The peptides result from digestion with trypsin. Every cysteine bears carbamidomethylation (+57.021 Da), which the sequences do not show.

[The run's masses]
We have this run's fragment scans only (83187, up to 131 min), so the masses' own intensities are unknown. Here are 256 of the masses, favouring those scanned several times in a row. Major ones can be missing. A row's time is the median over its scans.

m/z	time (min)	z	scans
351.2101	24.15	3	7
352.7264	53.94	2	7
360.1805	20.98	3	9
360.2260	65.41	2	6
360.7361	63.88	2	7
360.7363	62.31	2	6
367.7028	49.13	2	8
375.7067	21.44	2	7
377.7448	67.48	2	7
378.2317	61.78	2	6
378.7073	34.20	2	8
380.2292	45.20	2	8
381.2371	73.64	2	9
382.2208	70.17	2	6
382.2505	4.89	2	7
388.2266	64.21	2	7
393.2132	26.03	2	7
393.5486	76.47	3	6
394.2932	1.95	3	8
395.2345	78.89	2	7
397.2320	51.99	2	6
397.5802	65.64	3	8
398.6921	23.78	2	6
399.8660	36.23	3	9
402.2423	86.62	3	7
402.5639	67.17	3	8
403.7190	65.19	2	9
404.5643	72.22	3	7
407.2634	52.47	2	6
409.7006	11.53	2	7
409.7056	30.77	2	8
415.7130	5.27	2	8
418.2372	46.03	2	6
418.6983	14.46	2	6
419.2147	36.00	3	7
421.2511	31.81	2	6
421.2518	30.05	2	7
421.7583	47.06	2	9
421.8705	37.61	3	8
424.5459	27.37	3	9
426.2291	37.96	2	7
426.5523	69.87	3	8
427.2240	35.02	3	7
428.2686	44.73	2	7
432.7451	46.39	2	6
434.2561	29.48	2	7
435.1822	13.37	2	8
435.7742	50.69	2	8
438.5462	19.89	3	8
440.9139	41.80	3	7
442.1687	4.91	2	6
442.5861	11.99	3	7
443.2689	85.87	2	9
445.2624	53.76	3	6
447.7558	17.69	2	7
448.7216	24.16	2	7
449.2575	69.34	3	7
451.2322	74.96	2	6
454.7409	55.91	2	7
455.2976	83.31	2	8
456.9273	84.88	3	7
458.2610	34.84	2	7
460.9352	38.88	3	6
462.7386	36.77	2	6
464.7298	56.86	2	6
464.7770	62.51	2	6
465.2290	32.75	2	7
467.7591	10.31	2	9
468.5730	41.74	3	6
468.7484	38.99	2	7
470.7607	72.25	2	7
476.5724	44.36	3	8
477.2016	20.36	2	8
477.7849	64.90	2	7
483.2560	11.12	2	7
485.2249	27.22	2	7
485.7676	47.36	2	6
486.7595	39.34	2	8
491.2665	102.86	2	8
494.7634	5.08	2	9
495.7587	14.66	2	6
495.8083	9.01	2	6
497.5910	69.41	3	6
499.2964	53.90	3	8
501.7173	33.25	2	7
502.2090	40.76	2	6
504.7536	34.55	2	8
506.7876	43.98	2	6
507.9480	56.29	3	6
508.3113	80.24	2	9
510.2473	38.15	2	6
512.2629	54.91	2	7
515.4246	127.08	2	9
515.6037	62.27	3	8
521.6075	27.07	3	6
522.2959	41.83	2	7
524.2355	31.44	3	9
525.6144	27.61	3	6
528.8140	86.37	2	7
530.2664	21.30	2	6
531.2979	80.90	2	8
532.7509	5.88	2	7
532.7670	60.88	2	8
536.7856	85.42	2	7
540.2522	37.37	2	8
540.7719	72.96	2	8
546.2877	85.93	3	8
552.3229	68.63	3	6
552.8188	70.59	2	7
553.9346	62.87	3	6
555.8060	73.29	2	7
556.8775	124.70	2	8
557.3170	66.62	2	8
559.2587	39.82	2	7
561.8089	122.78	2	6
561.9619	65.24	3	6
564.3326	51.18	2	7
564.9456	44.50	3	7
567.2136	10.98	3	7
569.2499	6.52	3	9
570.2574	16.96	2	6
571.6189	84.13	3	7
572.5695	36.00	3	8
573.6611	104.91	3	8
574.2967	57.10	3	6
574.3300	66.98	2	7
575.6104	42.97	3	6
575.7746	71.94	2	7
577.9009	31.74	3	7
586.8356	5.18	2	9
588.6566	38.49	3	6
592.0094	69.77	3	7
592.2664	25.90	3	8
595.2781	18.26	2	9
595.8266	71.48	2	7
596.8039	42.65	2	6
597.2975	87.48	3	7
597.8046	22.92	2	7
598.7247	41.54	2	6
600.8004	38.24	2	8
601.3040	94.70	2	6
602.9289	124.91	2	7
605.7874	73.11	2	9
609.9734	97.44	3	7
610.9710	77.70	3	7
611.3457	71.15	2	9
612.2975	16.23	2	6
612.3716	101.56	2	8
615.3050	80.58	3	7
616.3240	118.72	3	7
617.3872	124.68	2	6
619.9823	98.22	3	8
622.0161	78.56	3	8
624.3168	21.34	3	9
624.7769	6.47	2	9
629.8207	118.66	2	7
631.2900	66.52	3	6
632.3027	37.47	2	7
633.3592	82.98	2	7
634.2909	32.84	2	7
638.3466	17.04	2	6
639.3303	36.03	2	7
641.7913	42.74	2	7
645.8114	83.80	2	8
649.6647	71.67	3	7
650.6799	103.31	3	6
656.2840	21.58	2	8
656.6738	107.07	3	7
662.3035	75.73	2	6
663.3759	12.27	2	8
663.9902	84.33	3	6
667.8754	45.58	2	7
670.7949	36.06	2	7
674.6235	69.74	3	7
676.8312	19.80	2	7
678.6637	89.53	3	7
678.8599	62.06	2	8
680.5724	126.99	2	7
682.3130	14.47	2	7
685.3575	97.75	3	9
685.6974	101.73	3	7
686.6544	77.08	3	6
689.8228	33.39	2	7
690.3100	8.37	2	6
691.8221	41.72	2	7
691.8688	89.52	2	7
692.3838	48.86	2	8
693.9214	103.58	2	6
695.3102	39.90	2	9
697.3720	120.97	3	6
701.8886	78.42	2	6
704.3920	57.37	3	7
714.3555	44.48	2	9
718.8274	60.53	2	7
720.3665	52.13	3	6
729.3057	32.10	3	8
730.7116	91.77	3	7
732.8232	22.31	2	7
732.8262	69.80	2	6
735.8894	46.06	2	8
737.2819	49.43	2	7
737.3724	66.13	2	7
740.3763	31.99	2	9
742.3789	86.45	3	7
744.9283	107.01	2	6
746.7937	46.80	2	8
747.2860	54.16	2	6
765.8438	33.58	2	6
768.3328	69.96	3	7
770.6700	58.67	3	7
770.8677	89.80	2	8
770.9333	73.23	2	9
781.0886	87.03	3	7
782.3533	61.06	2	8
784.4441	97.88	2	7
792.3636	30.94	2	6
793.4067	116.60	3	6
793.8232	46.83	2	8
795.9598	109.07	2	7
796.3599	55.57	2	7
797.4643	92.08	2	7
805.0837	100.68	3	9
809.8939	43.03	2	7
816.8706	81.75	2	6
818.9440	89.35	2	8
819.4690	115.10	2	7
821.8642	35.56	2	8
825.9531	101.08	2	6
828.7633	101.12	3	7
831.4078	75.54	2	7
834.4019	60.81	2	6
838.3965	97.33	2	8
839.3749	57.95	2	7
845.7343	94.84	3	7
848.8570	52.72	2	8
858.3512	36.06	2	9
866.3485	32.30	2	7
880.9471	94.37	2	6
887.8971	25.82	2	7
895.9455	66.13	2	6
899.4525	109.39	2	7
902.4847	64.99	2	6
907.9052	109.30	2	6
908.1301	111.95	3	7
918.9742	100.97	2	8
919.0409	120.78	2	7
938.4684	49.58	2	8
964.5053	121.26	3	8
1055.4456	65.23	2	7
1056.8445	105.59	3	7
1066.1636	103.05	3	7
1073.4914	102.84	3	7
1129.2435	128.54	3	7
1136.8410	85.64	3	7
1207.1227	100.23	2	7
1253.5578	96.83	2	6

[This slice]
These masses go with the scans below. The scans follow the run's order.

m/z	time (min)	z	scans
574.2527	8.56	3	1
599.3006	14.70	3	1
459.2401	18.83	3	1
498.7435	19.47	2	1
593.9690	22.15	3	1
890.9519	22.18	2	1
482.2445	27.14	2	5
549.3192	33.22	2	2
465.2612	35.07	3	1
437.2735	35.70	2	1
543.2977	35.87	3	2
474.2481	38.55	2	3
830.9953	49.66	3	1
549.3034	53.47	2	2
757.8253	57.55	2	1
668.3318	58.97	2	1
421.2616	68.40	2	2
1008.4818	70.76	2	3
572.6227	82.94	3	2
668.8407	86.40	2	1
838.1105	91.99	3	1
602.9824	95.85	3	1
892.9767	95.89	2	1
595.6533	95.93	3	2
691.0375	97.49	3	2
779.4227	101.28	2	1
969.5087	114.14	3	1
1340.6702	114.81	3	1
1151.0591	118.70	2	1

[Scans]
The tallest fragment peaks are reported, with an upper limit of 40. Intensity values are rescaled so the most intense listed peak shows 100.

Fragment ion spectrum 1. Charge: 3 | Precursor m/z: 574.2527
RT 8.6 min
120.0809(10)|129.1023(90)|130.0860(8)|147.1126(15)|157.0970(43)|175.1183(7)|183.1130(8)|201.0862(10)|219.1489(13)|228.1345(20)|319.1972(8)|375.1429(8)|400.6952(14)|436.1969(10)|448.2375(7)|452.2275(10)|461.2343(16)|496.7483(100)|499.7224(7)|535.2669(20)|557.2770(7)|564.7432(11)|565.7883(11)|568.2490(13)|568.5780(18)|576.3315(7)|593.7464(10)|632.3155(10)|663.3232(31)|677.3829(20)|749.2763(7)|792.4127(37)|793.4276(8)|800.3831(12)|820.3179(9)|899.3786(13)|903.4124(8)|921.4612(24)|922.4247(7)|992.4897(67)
Proposed peptide: RCTCNGATHQVTCR
Estimated probability: 99%
Assignments: y1 175.1183 | b3-NH3²⁺ 201.0862 | b6²⁺ 375.1429 | y6²⁺ 400.6952 | y3 436.1969 | y4 535.2669 | parent-H2O³⁺ 568.2490 | parent-NH3³⁺ 568.5780 | b10²⁺ 593.7464 | y5 663.3232 | b6 749.2763 | y6 800.3831 | b7 820.3179
Apparently also in the isolation window: GVAEDTKETAK, charge 2, m/z 574.79; its peaks: y1 147.1126 | b2 157.0970 | b3 228.1345 | y3 319.1972 | y4 448.2375 | y5 576.3315 | y6 677.3829 | y7 792.4127 | y9 992.4897

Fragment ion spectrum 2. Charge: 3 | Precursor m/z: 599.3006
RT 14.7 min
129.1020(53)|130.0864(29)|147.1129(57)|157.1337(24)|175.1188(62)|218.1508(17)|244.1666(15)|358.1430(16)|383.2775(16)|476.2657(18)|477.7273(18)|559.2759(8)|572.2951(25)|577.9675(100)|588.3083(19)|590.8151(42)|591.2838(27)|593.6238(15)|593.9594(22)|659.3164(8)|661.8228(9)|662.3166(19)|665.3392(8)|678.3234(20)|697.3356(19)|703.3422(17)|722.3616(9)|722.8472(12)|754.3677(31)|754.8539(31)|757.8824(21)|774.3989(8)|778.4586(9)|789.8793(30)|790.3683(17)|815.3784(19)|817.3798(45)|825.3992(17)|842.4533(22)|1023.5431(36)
Proposed peptide: ALM[Oxidation]RPIGSHNDNANAAK
Estimated probability: 99%
Assignments: y1-H2O 129.1020 | y1-NH3 130.0864 | y1 147.1129 | a2 157.1337 | y2 218.1508 | y9²⁺ 477.7273 | parent-CH4SO³⁺ 577.9675 | y6 588.3083 | parent-NH3³⁺ 593.6238 | parent-NH3³⁺ M+1 593.9594 | b12²⁺ 661.8228 | b13²⁺ 697.3356 | y7 703.3422 | b14²⁺ 754.3677 | b8-CH4SO 778.4586 | b15²⁺ 789.8793 | y8 817.3798 | b16²⁺ 825.3992 | b8 842.4533

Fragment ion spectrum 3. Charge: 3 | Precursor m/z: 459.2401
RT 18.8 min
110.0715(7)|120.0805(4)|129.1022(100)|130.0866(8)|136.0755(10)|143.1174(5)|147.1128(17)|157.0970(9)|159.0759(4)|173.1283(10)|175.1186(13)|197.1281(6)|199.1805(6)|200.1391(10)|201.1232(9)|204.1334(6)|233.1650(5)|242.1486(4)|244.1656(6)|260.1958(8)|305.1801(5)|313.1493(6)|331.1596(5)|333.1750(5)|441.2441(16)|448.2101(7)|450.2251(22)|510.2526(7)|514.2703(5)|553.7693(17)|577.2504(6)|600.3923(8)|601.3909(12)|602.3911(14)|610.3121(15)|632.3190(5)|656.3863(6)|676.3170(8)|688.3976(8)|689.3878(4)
Proposed peptide: GVLSIEHNHGNAK
Estimated probability: 90%
Assignments: imm H 110.0715 | a2 129.1022 | y1-NH3 130.0866 | y1 147.1128 | b2 157.0970 | y2-H2O 200.1391 | y2-NH3 201.1232 | y9²⁺ 510.2526 | y10²⁺ 553.7693 | y11²⁺ 610.3121

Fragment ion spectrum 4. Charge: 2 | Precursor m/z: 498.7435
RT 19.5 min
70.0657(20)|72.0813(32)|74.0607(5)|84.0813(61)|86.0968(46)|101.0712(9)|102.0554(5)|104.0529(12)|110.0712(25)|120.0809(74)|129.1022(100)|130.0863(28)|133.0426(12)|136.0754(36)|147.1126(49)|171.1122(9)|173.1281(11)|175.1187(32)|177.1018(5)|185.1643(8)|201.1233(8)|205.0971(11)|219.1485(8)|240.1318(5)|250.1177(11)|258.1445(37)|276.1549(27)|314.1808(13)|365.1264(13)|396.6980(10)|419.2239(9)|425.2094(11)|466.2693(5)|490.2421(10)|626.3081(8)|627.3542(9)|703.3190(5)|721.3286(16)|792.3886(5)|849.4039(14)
Proposed peptide: FGCLKDEK
Estimated probability: 99%
Assignments: imm K-NH3 84.0813 | imm L/I 86.0968 | imm E 102.0554 | imm F 120.0809 | y1-H2O 129.1022 | y1-NH3 130.0863 | imm C(cam) 133.0426 | y1 147.1126 | a2 177.1018 | b2 205.0971 | y2-H2O 258.1445 | y2 276.1549 | b3 365.1264 | y6²⁺ 396.6980 | y7²⁺ 425.2094 | b6-H2O 703.3190 | b6 721.3286 | y6 792.3886 | y7 849.4039

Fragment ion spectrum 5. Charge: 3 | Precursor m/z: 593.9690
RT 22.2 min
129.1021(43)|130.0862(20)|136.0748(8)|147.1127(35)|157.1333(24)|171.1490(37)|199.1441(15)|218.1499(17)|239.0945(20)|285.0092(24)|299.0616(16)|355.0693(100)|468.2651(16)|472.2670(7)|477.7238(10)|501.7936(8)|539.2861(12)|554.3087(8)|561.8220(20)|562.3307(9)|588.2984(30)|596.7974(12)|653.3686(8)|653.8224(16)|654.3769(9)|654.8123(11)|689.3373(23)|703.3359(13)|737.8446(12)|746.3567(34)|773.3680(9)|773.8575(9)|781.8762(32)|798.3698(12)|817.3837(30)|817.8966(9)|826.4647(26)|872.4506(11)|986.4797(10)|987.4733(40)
Compared with scan 2, this peptide measures about 15.99 Da lighter. The peaks in common include scan 2's y1, y2, y6, y7, y8 and y9²⁺. Moved by the same mass, divided by the ion's charge: that scan's b8 to 826.4647, b12²⁺ to 653.8224, b13²⁺ to 689.3373, b14²⁺ to 746.3567, b15²⁺ to 781.8762.
Proposed peptide: ALMRPIGSHNDNANAAK
Estimated probability: 99%
Assignments: y1-H2O 129.1021 | y1-NH3 130.0862 | y1 147.1127 | a2 157.1333 | y2 218.1499 | b4 472.2670 | y9²⁺ 477.7238 | b10²⁺ 539.2861 | y6 588.2984 | b11²⁺ 596.7974 | b12²⁺ 653.8224 | y13²⁺ 654.8123 | b13²⁺ 689.3373 | y7 703.3359 | b14-NH3²⁺ 737.8446 | b14²⁺ 746.3567 | b15-NH3²⁺ 773.3680 | b15²⁺ 781.8762 | y8 817.3837 | b8 826.4647

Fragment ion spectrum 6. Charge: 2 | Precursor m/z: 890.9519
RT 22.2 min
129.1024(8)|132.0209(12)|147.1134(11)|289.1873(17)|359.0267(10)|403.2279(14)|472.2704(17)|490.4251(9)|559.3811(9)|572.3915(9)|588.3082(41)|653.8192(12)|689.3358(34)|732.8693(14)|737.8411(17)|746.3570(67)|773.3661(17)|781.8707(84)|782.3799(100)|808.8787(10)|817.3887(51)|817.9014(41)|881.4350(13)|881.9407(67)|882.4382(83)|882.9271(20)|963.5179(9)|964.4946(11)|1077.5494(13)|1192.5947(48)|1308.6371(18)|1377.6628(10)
Proposed peptide: ALMRPIGSHNDNANAAK as its M+1 isotope
Estimated probability: 99%
Assignments: y1-H2O 129.1024 | y1 147.1134 | y3 289.1873 | y4 403.2279 | b4 472.2704 | y6 588.3082 | b12²⁺ 653.8192 | b13²⁺ 689.3358 | y14²⁺ 732.8693 | b14-NH3²⁺ 737.8411 | b14²⁺ 746.3570 | b15-NH3²⁺ 773.3661 | b15²⁺ 781.8707 | b16-NH3²⁺ 808.8787 | y8 817.3887 | parent-H2O²⁺ 881.4350 | parent-NH3²⁺ 881.9407 | parent-NH3²⁺ M+1 882.4382 | b9 963.5179 | b10 1077.5494 | b11 1192.5947 | y13 1308.6371 | b13 1377.6628

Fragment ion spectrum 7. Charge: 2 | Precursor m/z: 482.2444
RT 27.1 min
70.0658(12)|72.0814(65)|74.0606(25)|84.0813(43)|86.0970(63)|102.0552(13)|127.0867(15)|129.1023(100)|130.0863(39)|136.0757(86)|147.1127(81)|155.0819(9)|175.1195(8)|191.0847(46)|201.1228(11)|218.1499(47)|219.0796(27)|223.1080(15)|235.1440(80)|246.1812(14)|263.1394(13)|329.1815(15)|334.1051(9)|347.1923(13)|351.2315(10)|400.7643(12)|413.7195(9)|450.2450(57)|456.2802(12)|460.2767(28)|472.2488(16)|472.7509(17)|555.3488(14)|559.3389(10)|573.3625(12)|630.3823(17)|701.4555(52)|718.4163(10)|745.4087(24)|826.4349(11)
Proposed peptide: M[Oxidation]ADAVIEAK
Estimated probability: 99%
Assignments: imm V 72.0814 | imm K-NH3 84.0813 | imm L/I 86.0970 | imm E 102.0552 | y1-H2O 129.1023 | y1-NH3 130.0863 | y1 147.1127 | b2-CH4SO 155.0819 | a2 191.0847 | y2-NH3 201.1228 | y2 218.1499 | b2 219.0796 | y3-H2O 329.1815 | b3 334.1051 | y3 347.1923 | parent-CH4SO²⁺ 450.2450 | y4 460.2767 | y5 559.3389 | y6 630.3823 | y7 745.4087

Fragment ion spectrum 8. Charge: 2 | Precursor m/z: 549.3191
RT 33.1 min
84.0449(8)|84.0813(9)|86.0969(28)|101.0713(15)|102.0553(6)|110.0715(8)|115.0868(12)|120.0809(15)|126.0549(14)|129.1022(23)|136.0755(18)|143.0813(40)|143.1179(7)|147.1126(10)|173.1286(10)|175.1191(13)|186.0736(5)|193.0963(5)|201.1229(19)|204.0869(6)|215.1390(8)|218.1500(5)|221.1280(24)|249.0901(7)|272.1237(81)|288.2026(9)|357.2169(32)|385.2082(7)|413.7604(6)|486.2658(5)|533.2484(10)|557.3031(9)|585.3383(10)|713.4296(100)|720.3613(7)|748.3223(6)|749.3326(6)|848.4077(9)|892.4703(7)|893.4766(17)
Proposed peptide: AAEIPEAIRK
Estimated probability: 90%
Assignments: imm E-H2O 84.0449 | imm K-NH3 84.0813 | imm L/I 86.0969 | imm E 102.0553 | a2 115.0868 | y1-H2O 129.1022 | b2 143.0813 | y1 147.1126 | b3 272.1237 | y6²⁺ 357.2169 | b4 385.2082 | y7²⁺ 413.7604 | y6 713.4296

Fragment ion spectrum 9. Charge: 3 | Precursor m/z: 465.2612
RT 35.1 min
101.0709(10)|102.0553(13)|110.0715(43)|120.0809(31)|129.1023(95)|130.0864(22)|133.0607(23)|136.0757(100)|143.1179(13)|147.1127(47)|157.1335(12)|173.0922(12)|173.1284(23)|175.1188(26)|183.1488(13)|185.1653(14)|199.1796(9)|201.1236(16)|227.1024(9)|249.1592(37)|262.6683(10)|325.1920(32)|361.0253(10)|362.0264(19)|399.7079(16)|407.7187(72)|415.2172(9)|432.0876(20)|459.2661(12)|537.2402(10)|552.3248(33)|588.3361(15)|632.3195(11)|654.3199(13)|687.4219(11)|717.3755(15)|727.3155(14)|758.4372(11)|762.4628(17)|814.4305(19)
Proposed peptide: GGRIPAPIHSFKN
Estimated probability: 90%
Assignments: imm H 110.0715 | imm F 120.0809 | y1 133.0607 | b7²⁺ 325.1920 | b6 552.3248 | y5 632.3195 | b8 762.4628

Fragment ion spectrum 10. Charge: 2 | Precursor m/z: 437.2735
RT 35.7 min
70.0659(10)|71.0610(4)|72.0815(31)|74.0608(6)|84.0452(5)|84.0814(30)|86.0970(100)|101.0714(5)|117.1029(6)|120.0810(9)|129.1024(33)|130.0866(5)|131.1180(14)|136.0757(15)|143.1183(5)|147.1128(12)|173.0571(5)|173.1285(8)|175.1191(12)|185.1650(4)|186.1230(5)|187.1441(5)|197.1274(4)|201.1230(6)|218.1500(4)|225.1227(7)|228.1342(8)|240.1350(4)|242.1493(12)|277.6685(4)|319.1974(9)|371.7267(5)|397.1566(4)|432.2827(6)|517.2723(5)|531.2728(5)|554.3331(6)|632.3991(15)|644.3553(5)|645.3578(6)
Proposed peptide: IQTVITAK
Estimated probability: 90%
Assignments: imm V 72.0815 | imm T 74.0608 | imm Q-NH3 84.0452 | imm K-NH3 84.0814 | imm L/I 86.0970 | imm Q 101.0714 | y1-H2O 129.1024 | y1-NH3 130.0866 | y1 147.1128 | y2-NH3 201.1230 | y2 218.1500 | b2-NH3 225.1227 | b2 242.1493 | y3 319.1974 | y7-H2O²⁺ 371.7267 | y4 432.2827 | y6 632.3991

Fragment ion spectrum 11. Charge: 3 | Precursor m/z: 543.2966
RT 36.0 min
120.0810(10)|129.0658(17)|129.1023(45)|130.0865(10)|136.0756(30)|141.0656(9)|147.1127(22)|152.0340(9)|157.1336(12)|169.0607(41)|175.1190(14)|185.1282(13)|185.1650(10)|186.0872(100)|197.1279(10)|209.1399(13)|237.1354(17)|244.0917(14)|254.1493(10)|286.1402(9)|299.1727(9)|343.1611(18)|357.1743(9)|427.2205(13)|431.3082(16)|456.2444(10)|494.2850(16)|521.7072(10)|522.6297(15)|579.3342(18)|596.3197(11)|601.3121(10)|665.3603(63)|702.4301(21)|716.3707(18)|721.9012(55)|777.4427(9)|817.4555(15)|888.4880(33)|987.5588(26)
Proposed peptide: GQLGDAVVADGVDKRK
Estimated probability: 99%
Assignments: y1-H2O 129.1023 | y1-NH3 130.0865 | y1 147.1127 | b2-NH3 169.0607 | b2 186.0872 | int(GDA) 244.0917 | int(LGD) 286.1402 | b3 299.1727 | int(GDAV) 343.1611 | int(LGDA) 357.1743 | y3 431.3082 | y9²⁺ 494.2850 | y11²⁺ 579.3342 | y13²⁺ 665.3603 | y6 702.4301 | y14²⁺ 721.9012 | y7 817.4555 | y8 888.4880 | y9 987.5588

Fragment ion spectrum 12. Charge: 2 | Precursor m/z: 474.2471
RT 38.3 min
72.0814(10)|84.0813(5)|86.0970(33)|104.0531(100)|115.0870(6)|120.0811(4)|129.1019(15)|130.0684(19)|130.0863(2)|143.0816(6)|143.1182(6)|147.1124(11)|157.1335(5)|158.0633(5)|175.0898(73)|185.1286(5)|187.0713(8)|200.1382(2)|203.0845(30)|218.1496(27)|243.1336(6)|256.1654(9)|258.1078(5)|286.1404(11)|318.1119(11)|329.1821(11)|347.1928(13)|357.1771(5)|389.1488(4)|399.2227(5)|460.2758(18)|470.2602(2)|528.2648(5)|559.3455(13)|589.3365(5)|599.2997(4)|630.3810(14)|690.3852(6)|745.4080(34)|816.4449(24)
Relative to scan 7, the neutral mass is about 15.99 Da lighter. The peaks in common include that scan's y1, y2, y3, y4, y5, y6 and y7. Moved by the same mass: that scan's b2 to 203.0845, b3 to 318.1119.
Proposed peptide: MADAVIEAK
Estimated probability: 99%
Assignments: imm V 72.0814 | imm K-NH3 84.0813 | imm L/I 86.0970 | imm M 104.0531 | y1-H2O 129.1019 | y1-NH3 130.0863 | y1 147.1124 | a2 175.0898 | int(AD) 187.0713 | y2-H2O 200.1382 | b2 203.0845 | y2 218.1496 | int(IE) 243.1336 | int(ADA) 258.1078 | int(DAV) 286.1404 | b3 318.1119 | y3-H2O 329.1821 | y3 347.1928 | int(ADAV) 357.1771 | b4 389.1488 | int(DAVI) 399.2227 | y4 460.2758 | y5 559.3455 | y6 630.3810 | y7 745.4080 | y8 816.4449

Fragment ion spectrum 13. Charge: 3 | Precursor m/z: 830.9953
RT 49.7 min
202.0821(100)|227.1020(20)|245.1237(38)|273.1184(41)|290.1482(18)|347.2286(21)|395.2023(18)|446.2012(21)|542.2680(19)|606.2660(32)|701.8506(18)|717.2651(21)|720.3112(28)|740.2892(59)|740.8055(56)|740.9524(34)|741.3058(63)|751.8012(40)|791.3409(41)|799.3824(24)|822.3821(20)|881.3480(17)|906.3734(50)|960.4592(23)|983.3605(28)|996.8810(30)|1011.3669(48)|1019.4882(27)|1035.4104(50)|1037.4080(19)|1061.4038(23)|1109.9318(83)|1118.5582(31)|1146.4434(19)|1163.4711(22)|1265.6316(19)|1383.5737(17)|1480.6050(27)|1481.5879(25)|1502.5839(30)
Proposed peptide: not identified

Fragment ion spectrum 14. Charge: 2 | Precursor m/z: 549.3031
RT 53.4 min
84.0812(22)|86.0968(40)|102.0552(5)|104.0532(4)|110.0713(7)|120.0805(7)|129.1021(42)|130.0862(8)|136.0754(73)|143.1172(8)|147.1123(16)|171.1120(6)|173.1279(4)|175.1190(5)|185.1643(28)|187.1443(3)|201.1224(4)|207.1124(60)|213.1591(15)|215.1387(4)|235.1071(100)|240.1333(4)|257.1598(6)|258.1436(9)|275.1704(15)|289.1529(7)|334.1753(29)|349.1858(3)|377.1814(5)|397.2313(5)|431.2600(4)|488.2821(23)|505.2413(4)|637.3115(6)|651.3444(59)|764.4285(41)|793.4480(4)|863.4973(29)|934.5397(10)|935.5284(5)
Proposed peptide: YAVIYGGVQK
Estimated probability: 99%
Assignments: imm K-NH3 84.0812 | imm L/I 86.0968 | y1-H2O 129.1021 | y1-NH3 130.0862 | imm Y 136.0754 | int(AV-CO) 143.1172 | y1 147.1123 | int(AV) 171.1120 | int(VI-CO) 185.1643 | a2 207.1124 | int(VI) 213.1591 | b2 235.1071 | y2-H2O 257.1598 | y2-NH3 258.1436 | y2 275.1704 | b3 334.1753 | int(YGGV) 377.1814 | y4 431.2600 | y5 488.2821 | y6 651.3444 | y7 764.4285 | y8 863.4973 | y9 934.5397

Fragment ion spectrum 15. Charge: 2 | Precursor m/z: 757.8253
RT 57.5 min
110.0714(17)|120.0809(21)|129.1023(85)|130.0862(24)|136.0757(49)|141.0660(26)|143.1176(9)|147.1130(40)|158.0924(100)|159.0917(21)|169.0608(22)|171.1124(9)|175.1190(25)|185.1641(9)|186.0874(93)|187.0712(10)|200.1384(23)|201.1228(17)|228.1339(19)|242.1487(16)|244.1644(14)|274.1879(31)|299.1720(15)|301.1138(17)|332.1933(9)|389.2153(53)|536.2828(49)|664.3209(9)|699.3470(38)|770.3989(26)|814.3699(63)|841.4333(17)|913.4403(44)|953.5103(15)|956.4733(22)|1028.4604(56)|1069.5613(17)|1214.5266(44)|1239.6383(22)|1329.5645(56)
Proposed peptide: NADGEDVDYFGGQK
Estimated probability: 99%
Assignments: imm F 120.0809 | y1-H2O 129.1023 | y1-NH3 130.0862 | imm Y 136.0757 | y1 147.1130 | a2 158.0924 | b2-NH3 169.0608 | b2 186.0874 | int(AD) 187.0712 | b3 301.1138 | y3 332.1933 | y4 389.2153 | y5 536.2828 | y6 699.3470 | y7 814.3699 | y8 913.4403 | y9 1028.4604 | y11 1214.5266 | y12 1329.5645

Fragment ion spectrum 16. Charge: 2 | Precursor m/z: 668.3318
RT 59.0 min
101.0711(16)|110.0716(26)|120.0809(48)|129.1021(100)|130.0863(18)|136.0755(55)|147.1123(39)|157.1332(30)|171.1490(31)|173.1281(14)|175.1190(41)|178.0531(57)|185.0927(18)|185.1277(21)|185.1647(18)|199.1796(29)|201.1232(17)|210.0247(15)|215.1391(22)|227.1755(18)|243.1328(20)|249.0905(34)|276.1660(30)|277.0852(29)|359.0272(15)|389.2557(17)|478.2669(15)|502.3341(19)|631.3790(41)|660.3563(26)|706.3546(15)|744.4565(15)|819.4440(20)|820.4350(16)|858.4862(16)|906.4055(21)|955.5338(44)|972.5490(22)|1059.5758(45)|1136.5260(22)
Proposed peptide: M[Oxidation]ESNNIELITR
Estimated probability: 99%
Assignments: y1 175.1190 | a2 249.0905 | y2 276.1660 | b2 277.0852 | y3 389.2557 | y8-NH3²⁺ 478.2669 | y4 502.3341 | y5 631.3790 | y6 744.4565 | y8-NH3 955.5338 | y8 972.5490 | y9 1059.5758

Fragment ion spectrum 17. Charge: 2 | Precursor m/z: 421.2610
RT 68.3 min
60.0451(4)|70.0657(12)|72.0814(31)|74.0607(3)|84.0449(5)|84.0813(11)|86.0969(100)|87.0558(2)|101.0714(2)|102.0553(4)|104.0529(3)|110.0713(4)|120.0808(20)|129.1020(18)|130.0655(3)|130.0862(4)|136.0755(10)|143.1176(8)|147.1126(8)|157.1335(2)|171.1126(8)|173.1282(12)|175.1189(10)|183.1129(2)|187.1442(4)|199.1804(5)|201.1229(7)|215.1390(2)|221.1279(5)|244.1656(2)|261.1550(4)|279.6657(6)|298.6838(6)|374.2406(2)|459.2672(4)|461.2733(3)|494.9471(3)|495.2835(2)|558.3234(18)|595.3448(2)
Proposed peptide: LGLPSIGGK
Estimated probability: 99%
Assignments: imm S 60.0451 | imm P 70.0657 | imm K-NH3 84.0813 | imm L/I 86.0969 | y1-H2O 129.1020 | y1-NH3 130.0862 | a2 143.1176 | y1 147.1126 | b2 171.1126 | int(SI-CO) 173.1282 | int(SI-H2O) 183.1129 | int(SI) 201.1229 | y3 261.1550 | y6²⁺ 279.6657 | y4 374.2406 | y5 461.2733 | y6 558.3234

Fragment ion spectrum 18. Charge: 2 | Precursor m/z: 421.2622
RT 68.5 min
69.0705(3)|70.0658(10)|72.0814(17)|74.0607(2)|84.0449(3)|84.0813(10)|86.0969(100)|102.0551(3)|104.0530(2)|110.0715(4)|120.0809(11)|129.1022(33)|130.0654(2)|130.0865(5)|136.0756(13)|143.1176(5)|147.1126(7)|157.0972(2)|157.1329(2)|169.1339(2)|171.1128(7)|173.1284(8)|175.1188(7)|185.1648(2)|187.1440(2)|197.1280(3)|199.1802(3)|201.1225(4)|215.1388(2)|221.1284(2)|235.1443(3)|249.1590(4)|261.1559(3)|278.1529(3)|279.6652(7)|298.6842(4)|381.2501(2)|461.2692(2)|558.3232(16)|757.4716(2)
The same precursor as scan 17 and at about the same time. Shared peaks include that scan's b2, y1, y3, y5, y6 and y6²⁺.
Proposed peptide: LGLPSIGGK
Estimated probability: 99%
Assignments: imm P 70.0658 | imm K-NH3 84.0813 | imm L/I 86.0969 | y1-H2O 129.1022 | y1-NH3 130.0865 | a2 143.1176 | y1 147.1126 | b2 171.1128 | int(SI-CO) 173.1284 | int(SI) 201.1225 | y3 261.1559 | y6²⁺ 279.6652 | b4 381.2501 | y5 461.2692 | y6 558.3232

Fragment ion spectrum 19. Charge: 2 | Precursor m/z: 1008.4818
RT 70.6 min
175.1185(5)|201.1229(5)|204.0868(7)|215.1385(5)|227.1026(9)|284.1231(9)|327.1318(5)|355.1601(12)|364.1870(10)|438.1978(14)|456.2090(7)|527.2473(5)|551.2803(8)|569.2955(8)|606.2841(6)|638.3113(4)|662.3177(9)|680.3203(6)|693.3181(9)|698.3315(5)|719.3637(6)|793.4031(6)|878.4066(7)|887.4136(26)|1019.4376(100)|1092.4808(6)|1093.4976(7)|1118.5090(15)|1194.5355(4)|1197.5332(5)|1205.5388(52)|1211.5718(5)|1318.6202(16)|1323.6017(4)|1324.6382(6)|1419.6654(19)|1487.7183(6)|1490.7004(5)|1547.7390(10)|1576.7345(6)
Proposed peptide: ELPEGATISVPNDSTNESR
Estimated probability: 99%
Assignments: y1 175.1185 | int(IS) 201.1229 | a2 215.1385 | int(PE) 227.1026 | int(PEG) 284.1231 | int(PND) 327.1318 | int(PEGA) 355.1601 | int(PEGAT) 456.2090 | int(PEGATI) 569.2955 | y5 606.2841 | b7-H2O 680.3203 | y6 693.3181 | b7 698.3315 | b8-H2O 793.4031 | y17-H2O²⁺ 878.4066 | y17²⁺ 887.4136 | y9 1019.4376 | y10 1118.5090 | y11 1205.5388 | y12 1318.6202 | y13 1419.6654 | y14 1490.7004 | y15 1547.7390

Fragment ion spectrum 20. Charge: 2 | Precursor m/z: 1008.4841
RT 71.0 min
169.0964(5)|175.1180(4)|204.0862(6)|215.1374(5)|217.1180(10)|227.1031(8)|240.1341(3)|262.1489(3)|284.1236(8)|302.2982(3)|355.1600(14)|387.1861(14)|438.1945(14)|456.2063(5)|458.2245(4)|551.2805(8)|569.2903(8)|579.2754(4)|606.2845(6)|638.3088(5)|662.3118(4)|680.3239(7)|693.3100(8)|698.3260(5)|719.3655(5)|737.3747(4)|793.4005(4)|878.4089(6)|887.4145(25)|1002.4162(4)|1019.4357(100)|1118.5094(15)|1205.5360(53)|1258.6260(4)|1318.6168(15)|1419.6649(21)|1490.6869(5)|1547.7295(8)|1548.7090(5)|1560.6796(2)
The same precursor as scan 19 and at about the same time. Shared peaks include that scan's y9, y10, y11, y12, y13, y14, y15 and y17²⁺.
Proposed peptide: ELPEGATISVPNDSTNESR
Estimated probability: 99%
Assignments: y1 175.1180 | a2 215.1374 | int(PE) 227.1031 | y2 262.1489 | int(PEG) 284.1236 | int(PEGA) 355.1600 | int(PEGAT) 456.2063 | int(PEGATI) 569.2903 | b6-H2O 579.2754 | y5 606.2845 | b7-H2O 680.3239 | y6 693.3100 | b7 698.3260 | b8-H2O 793.4005 | y17-H2O²⁺ 878.4089 | y17²⁺ 887.4145 | y9-NH3 1002.4162 | y9 1019.4357 | y10 1118.5094 | y11 1205.5360 | y12 1318.6168 | y13 1419.6649 | y14 1490.6869 | y15 1547.7295

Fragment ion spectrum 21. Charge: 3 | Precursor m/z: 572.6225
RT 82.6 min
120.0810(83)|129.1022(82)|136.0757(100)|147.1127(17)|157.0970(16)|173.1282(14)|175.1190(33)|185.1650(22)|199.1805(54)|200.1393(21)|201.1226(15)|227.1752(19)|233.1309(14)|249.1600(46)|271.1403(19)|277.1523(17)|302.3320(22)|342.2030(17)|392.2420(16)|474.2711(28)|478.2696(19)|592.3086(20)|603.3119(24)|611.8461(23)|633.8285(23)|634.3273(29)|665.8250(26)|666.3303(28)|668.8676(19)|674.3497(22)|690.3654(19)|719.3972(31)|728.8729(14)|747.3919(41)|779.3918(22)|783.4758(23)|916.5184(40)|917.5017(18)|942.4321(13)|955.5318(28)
Proposed peptide: QDIHYVADVAEEVAR as its M+1 isotope
Estimated probability: 75%
Assignments: imm Y 136.0757 | y1 175.1190 | y4 474.2711 | y5 603.3119 | y6 674.3497 | b8 942.4321

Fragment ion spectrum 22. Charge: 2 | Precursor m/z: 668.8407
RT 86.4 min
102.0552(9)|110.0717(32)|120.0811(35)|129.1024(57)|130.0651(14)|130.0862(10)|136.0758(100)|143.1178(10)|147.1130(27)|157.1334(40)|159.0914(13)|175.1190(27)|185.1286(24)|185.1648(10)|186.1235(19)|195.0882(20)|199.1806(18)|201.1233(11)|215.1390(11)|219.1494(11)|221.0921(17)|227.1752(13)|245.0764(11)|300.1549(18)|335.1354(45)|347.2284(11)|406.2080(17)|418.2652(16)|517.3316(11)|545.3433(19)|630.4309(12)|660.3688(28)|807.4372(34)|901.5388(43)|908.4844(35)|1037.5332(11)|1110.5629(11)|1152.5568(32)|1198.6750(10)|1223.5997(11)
Proposed peptide: IADETFESVLGR
Estimated probability: 99%
Assignments: imm E 102.0552 | imm F 120.0811 | a2 157.1334 | y1 175.1190 | b2 185.1286 | b3 300.1549 | y6 660.3688 | y7 807.4372 | y8 908.4844 | y9 1037.5332 | y10 1152.5568 | y11 1223.5997

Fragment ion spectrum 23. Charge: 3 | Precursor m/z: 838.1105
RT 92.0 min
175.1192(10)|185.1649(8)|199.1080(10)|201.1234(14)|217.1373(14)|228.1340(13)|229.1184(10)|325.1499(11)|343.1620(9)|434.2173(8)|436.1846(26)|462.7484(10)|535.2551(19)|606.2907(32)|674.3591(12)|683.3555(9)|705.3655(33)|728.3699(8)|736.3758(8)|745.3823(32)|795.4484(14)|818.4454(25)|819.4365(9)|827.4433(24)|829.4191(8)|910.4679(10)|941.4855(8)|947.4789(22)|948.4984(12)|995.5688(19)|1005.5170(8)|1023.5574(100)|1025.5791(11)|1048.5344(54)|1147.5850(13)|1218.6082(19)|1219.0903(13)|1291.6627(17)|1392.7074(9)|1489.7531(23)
Proposed peptide: LDGSAQRVPVPTGSVTELVAVCEK
Estimated probability: 99%
Assignments: int(PT) 199.1080 | a2 201.1234 | b2 229.1184 | int(PTGS) 343.1620 | y3 436.1846 | b9²⁺ 462.7484 | y4 535.2551 | y5 606.2907 | b14-H2O²⁺ 674.3591 | b14²⁺ 683.3555 | y6 705.3655 | b7 728.3699 | y14-H2O²⁺ 736.3758 | y14²⁺ 745.3823 | y7 818.4454 | b8 827.4433 | y8 947.4789 | a10 995.5688 | b10 1023.5574 | y9 1048.5344 | y12 1291.6627 | y13 1392.7074 | y14 1489.7531

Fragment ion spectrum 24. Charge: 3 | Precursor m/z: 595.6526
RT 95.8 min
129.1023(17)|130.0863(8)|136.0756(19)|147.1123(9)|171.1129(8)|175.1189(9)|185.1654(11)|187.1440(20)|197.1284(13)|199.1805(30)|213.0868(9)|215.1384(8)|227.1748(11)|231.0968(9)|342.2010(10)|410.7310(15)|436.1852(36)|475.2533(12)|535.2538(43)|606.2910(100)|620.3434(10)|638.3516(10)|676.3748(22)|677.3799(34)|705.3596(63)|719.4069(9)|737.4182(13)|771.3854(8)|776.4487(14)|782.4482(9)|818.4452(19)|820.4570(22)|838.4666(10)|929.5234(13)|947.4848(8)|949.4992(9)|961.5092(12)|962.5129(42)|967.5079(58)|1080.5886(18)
Compared with scan 23, the neutral mass is about 727.37 Da lighter. Recurring here: scan 23's y3, y4, y5, y6, y7 and y8.
Proposed peptide: VPVPTGSVTELVAVCEK
Estimated probability: 98%
Assignments: y1-H2O 129.1023 | y1-NH3 130.0863 | y1 147.1123 | int(VA) 171.1129 | b2 197.1284 | int(TE-H2O) 213.0868 | int(TE) 231.0968 | int(ELV) 342.2010 | y3 436.1852 | y4 535.2538 | y5 606.2910 | b7-H2O 620.3434 | b7 638.3516 | y6 705.3596 | b8-H2O 719.4069 | b8 737.4182 | y7 818.4452 | b9-H2O 820.4570 | b9 838.4666 | y8 947.4848 | b10-H2O 949.4992 | b10 967.5079 | b11 1080.5886

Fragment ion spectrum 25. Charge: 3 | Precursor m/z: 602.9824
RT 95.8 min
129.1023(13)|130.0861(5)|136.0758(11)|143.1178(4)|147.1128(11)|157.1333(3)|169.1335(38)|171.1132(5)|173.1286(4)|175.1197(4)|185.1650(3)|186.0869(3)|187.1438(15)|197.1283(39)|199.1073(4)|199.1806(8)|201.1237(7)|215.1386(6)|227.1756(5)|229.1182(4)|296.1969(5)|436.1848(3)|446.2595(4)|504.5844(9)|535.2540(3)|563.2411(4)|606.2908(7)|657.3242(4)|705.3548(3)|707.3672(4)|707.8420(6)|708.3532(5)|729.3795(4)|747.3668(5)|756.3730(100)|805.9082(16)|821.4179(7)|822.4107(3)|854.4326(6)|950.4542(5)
Compared with scan 24, the neutral mass is about 21.99 Da heavier. The peaks in common include scan 24's b2, y1, y3, y4, y5 and y6.
Proposed peptide: VPVPTGSVTELVAVCEK, carrying a sodium ion in place of a proton (+21.982 Da) at an undetermined site
Estimated probability: 90%
Assignments: y1-H2O 129.1023 | y1-NH3 130.0861 | int(VA-CO) 143.1178 | y1 147.1128 | a2 169.1335 | int(VA) 171.1132 | int(VT-CO) 173.1286 | b2 197.1283 | int(PT) 199.1073 | int(VT) 201.1237 | b3 296.1969 | y3 436.1848 | y14³⁺ 504.5844 | y4 535.2540 | y5 606.2908 | y12²⁺ 657.3242 | y6 705.3548 | y13²⁺ 707.8420 | y14-H2O²⁺ 747.3668 | y14²⁺ 756.3730 | y15²⁺ 805.9082 | y16²⁺ 854.4326

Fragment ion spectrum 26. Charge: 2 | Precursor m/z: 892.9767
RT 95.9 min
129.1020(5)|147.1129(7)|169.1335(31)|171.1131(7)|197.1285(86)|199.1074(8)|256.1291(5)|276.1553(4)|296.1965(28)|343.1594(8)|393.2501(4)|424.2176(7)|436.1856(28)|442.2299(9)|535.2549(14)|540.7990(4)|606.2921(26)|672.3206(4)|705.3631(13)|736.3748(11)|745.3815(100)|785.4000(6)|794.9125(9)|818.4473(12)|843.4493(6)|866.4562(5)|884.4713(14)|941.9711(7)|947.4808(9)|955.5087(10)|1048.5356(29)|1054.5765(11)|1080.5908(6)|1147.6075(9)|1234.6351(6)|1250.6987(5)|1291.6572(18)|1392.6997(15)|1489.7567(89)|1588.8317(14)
The same neutral mass as scan 24, in a different charge state and at about the same time. Shared peaks include scan 24's b11, y1, y3, y4, y5, y6, y7 and y8.
Proposed peptide: VPVPTGSVTELVAVCEK
Estimated probability: 99%
Assignments: y1-H2O 129.1020 | y1 147.1129 | a2 169.1335 | int(VA) 171.1131 | b2 197.1285 | int(PT) 199.1074 | int(PTG) 256.1291 | y2 276.1553 | b3 296.1965 | int(PTGS) 343.1594 | b4 393.2501 | y3 436.1856 | int(PTGSV) 442.2299 | y4 535.2549 | y5 606.2921 | y6 705.3631 | y14-H2O²⁺ 736.3748 | y14²⁺ 745.3815 | y15²⁺ 794.9125 | y7 818.4473 | y16²⁺ 843.4493 | parent-NH3²⁺ 884.4713 | y8 947.4808 | y9 1048.5356 | b11 1080.5908 | y10 1147.6075 | y11 1234.6351 | b13 1250.6987 | y12 1291.6572 | y13 1392.6997 | y14 1489.7567 | y15 1588.8317

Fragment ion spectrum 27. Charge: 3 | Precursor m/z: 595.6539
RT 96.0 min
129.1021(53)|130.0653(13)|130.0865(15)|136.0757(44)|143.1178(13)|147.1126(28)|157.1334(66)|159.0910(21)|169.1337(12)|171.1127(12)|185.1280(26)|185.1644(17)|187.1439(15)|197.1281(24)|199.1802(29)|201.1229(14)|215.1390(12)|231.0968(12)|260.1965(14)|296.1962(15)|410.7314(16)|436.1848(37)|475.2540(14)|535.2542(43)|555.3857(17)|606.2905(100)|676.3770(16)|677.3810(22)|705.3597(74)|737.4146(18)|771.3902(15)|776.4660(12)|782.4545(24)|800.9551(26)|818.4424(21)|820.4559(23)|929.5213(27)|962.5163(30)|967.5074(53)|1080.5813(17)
Same neutral mass as scan 26, in a different charge state and at about the same time. Shared peaks include scan 26's b3, b11, y1, y3, y4, y5, y6 and y7.
Proposed peptide: VPVPTGSVTELVAVCEK
Estimated probability: 99%
Assignments: y1-H2O 129.1021 | y1-NH3 130.0865 | int(VA-CO) 143.1178 | y1 147.1126 | a2 169.1337 | int(VA) 171.1127 | b2 197.1281 | int(VT) 201.1229 | int(TE) 231.0968 | b3 296.1962 | y3 436.1848 | y4 535.2542 | y5 606.2905 | y6 705.3597 | b8 737.4146 | y7 818.4424 | b9-H2O 820.4559 | b10 967.5074 | b11 1080.5813

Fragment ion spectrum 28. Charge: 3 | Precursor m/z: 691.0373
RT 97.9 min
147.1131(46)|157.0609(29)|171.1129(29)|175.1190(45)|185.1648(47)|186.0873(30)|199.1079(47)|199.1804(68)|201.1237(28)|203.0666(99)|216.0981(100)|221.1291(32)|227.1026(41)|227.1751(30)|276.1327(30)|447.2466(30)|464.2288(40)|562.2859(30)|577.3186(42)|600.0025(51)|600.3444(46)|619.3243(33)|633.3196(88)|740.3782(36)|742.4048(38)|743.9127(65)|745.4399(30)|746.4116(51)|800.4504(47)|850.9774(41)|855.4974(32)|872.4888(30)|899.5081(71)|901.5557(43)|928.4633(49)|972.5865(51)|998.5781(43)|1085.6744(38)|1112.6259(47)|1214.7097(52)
Proposed peptide: SDAPTLFQVNGPVGLKNWK
Estimated probability: 99%
Assignments: y1 147.1131 | b2 203.0666 | y16³⁺ 600.0025 | y13²⁺ 743.9127 | y6 745.4399 | y14²⁺ 800.4504 | y15²⁺ 850.9774 | y16²⁺ 899.5081 | y9 998.5781 | y10 1112.6259

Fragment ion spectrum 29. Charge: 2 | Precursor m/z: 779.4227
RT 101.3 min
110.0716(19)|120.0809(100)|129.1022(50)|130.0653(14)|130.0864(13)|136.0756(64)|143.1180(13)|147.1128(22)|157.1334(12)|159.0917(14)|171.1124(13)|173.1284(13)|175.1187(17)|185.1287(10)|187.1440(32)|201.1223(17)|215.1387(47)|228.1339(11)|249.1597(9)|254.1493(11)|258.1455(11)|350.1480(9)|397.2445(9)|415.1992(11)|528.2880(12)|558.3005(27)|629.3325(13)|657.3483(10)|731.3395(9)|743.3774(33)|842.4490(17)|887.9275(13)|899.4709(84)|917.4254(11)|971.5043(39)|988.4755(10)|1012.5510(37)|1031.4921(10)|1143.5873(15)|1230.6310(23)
Proposed peptide: TLLSMIGVNAPANTR
Estimated probability: 99%
Assignments: int(IG-CO) 143.1180 | int(IG) 171.1124 | int(LS-CO) 173.1284 | y1 175.1187 | a2 187.1440 | int(LS) 201.1223 | b2 215.1387 | b4-H2O 397.2445 | b5-H2O 528.2880 | y5 558.3005 | y6 629.3325 | y7 743.3774 | y8 842.4490 | y9 899.4709 | y10 1012.5510 | y11 1143.5873 | y12 1230.6310

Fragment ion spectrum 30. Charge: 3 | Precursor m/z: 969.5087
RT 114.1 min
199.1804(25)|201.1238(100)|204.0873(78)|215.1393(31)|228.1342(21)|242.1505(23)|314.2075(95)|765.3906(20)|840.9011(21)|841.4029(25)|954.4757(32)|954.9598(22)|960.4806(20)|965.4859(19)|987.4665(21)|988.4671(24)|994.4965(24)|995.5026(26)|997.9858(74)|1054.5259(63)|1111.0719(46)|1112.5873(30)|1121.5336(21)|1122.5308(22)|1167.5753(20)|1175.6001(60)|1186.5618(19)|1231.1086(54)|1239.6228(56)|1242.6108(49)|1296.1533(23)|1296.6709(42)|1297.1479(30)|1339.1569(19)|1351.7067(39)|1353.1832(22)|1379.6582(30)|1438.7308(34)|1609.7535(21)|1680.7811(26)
Proposed peptide: TVLIQELISNIATEHGGYSIFTGVGER as its M+2 isotope
Estimated probability: 90%
Assignments: b2 201.1238 | int(NI) 228.1342 | int(IQ) 242.1505 | b3 314.2075 | y7 765.3906 | y16²⁺ 840.9011 | y16²⁺ M+1 841.4029 | y18²⁺ 954.4757 | y9 965.4859 | y19²⁺ 997.9858 | y20²⁺ 1054.5259 | y21²⁺ 1111.0719 | y11-H2O 1167.5753 | y22²⁺ 1175.6001 | y23-NH3²⁺ 1231.1086 | y23²⁺ 1239.6228 | y12 1242.6108 | y24²⁺ 1296.1533 | y13 1379.6582 | y15 1609.7535 | y16 1680.7811

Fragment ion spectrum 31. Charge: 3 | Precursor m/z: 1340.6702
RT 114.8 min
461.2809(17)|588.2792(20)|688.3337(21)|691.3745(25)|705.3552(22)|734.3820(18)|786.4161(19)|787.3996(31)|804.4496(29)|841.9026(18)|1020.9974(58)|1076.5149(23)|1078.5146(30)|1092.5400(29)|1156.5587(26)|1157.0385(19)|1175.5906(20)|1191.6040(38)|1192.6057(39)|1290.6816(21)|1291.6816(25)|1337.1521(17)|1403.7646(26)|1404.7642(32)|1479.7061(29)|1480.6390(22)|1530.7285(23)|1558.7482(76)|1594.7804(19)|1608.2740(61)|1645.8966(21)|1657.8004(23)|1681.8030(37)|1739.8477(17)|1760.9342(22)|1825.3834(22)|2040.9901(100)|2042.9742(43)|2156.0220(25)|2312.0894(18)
Proposed peptide: AVSIGNYVVGTGIDTFLGVDPYVSGSSEMGELLTEGTRK as its M+1 isotope
Estimated probability: 90%
Assignments: y4 461.2809 | b7-NH3 688.3337 | y6 691.3745 | b7 705.3552 | b8-H2O 786.4161 | b8-NH3 787.3996 | y7 804.4496 | y19²⁺ 1020.9974 | y20²⁺ 1078.5146 | y22²⁺ 1156.5587 | y25²⁺ 1337.1521 | y28²⁺ 1479.7061 | y30²⁺ 1558.7482 | b16 1594.7804 | y31²⁺ 1608.2740 | y32²⁺ 1657.8004 | y16 1681.8030 | y19 2040.9901 | y20 2156.0220 | y22 2312.0894

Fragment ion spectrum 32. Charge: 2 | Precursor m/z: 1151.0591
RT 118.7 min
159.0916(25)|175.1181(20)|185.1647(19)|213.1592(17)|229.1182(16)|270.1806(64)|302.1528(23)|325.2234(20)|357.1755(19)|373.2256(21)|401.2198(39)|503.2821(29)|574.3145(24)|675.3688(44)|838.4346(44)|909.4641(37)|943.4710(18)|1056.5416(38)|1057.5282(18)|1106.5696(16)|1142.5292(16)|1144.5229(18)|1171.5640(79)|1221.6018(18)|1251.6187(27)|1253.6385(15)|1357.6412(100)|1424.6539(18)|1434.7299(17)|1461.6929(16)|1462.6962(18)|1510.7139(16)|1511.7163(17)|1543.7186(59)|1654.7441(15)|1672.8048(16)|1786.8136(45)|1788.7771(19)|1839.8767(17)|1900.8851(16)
Proposed peptide: VLGMIDQWW[Oxidation]DFAFTAGDAIK as its M+1 isotope
Estimated probability: 65%
Assignments: imm W 159.0916 | a2 185.1647 | b2 213.1592 | int(ID) 229.1182 | b3 270.1806 | int(LGM) 302.1528 | int(IDQ) 357.1755 | a4 373.2256 | b4 401.2198 | y5 503.2821 | y6 574.3145 | y7 675.3688 | b8 943.4710 | y12 1357.6412 | y13 1543.7186 | y14-NH3 1654.7441 | y15 1786.8136

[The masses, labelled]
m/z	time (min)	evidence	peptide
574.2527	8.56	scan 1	RCTCNGATHQVTCR
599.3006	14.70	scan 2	ALM[Oxidation]RPIGSHNDNANAAK
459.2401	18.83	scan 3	GVLSIEHNHGNAK
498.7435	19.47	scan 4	FGCLKDEK
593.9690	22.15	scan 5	ALMRPIGSHNDNANAAK
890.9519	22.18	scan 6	ALMRPIGSHNDNANAAK as its M+1 isotope
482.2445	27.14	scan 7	M[Oxidation]ADAVIEAK
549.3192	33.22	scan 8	AAEIPEAIRK
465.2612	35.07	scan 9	GGRIPAPIHSFKN
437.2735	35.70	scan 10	IQTVITAK
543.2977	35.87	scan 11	GQLGDAVVADGVDKRK
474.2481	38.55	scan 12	MADAVIEAK
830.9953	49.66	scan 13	no label
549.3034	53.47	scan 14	YAVIYGGVQK
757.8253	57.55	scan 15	NADGEDVDYFGGQK
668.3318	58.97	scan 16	M[Oxidation]ESNNIELITR
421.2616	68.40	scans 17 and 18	LGLPSIGGK
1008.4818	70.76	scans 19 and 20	ELPEGATISVPNDSTNESR
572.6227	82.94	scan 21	QDIHYVADVAEEVAR as its M+1 isotope (uncertain)
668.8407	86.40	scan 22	IADETFESVLGR
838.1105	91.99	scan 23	LDGSAQRVPVPTGSVTELVAVCEK
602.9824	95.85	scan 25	VPVPTGSVTELVAVCEK plus a sodium ion in place of a proton (+21.982 Da), site not determined
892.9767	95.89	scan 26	VPVPTGSVTELVAVCEK
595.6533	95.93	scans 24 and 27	VPVPTGSVTELVAVCEK
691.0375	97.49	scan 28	SDAPTLFQVNGPVGLKNWK
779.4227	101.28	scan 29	TLLSMIGVNAPANTR
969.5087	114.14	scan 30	TVLIQELISNIATEHGGYSIFTGVGER as its M+2 isotope
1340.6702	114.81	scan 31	AVSIGNYVVGTGIDTFLGVDPYVSGSSEMGELLTEGTRK as its M+1 isotope
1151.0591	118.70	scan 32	VLGMIDQWW[Oxidation]DFAFTAGDAIK as its M+1 isotope (uncertain)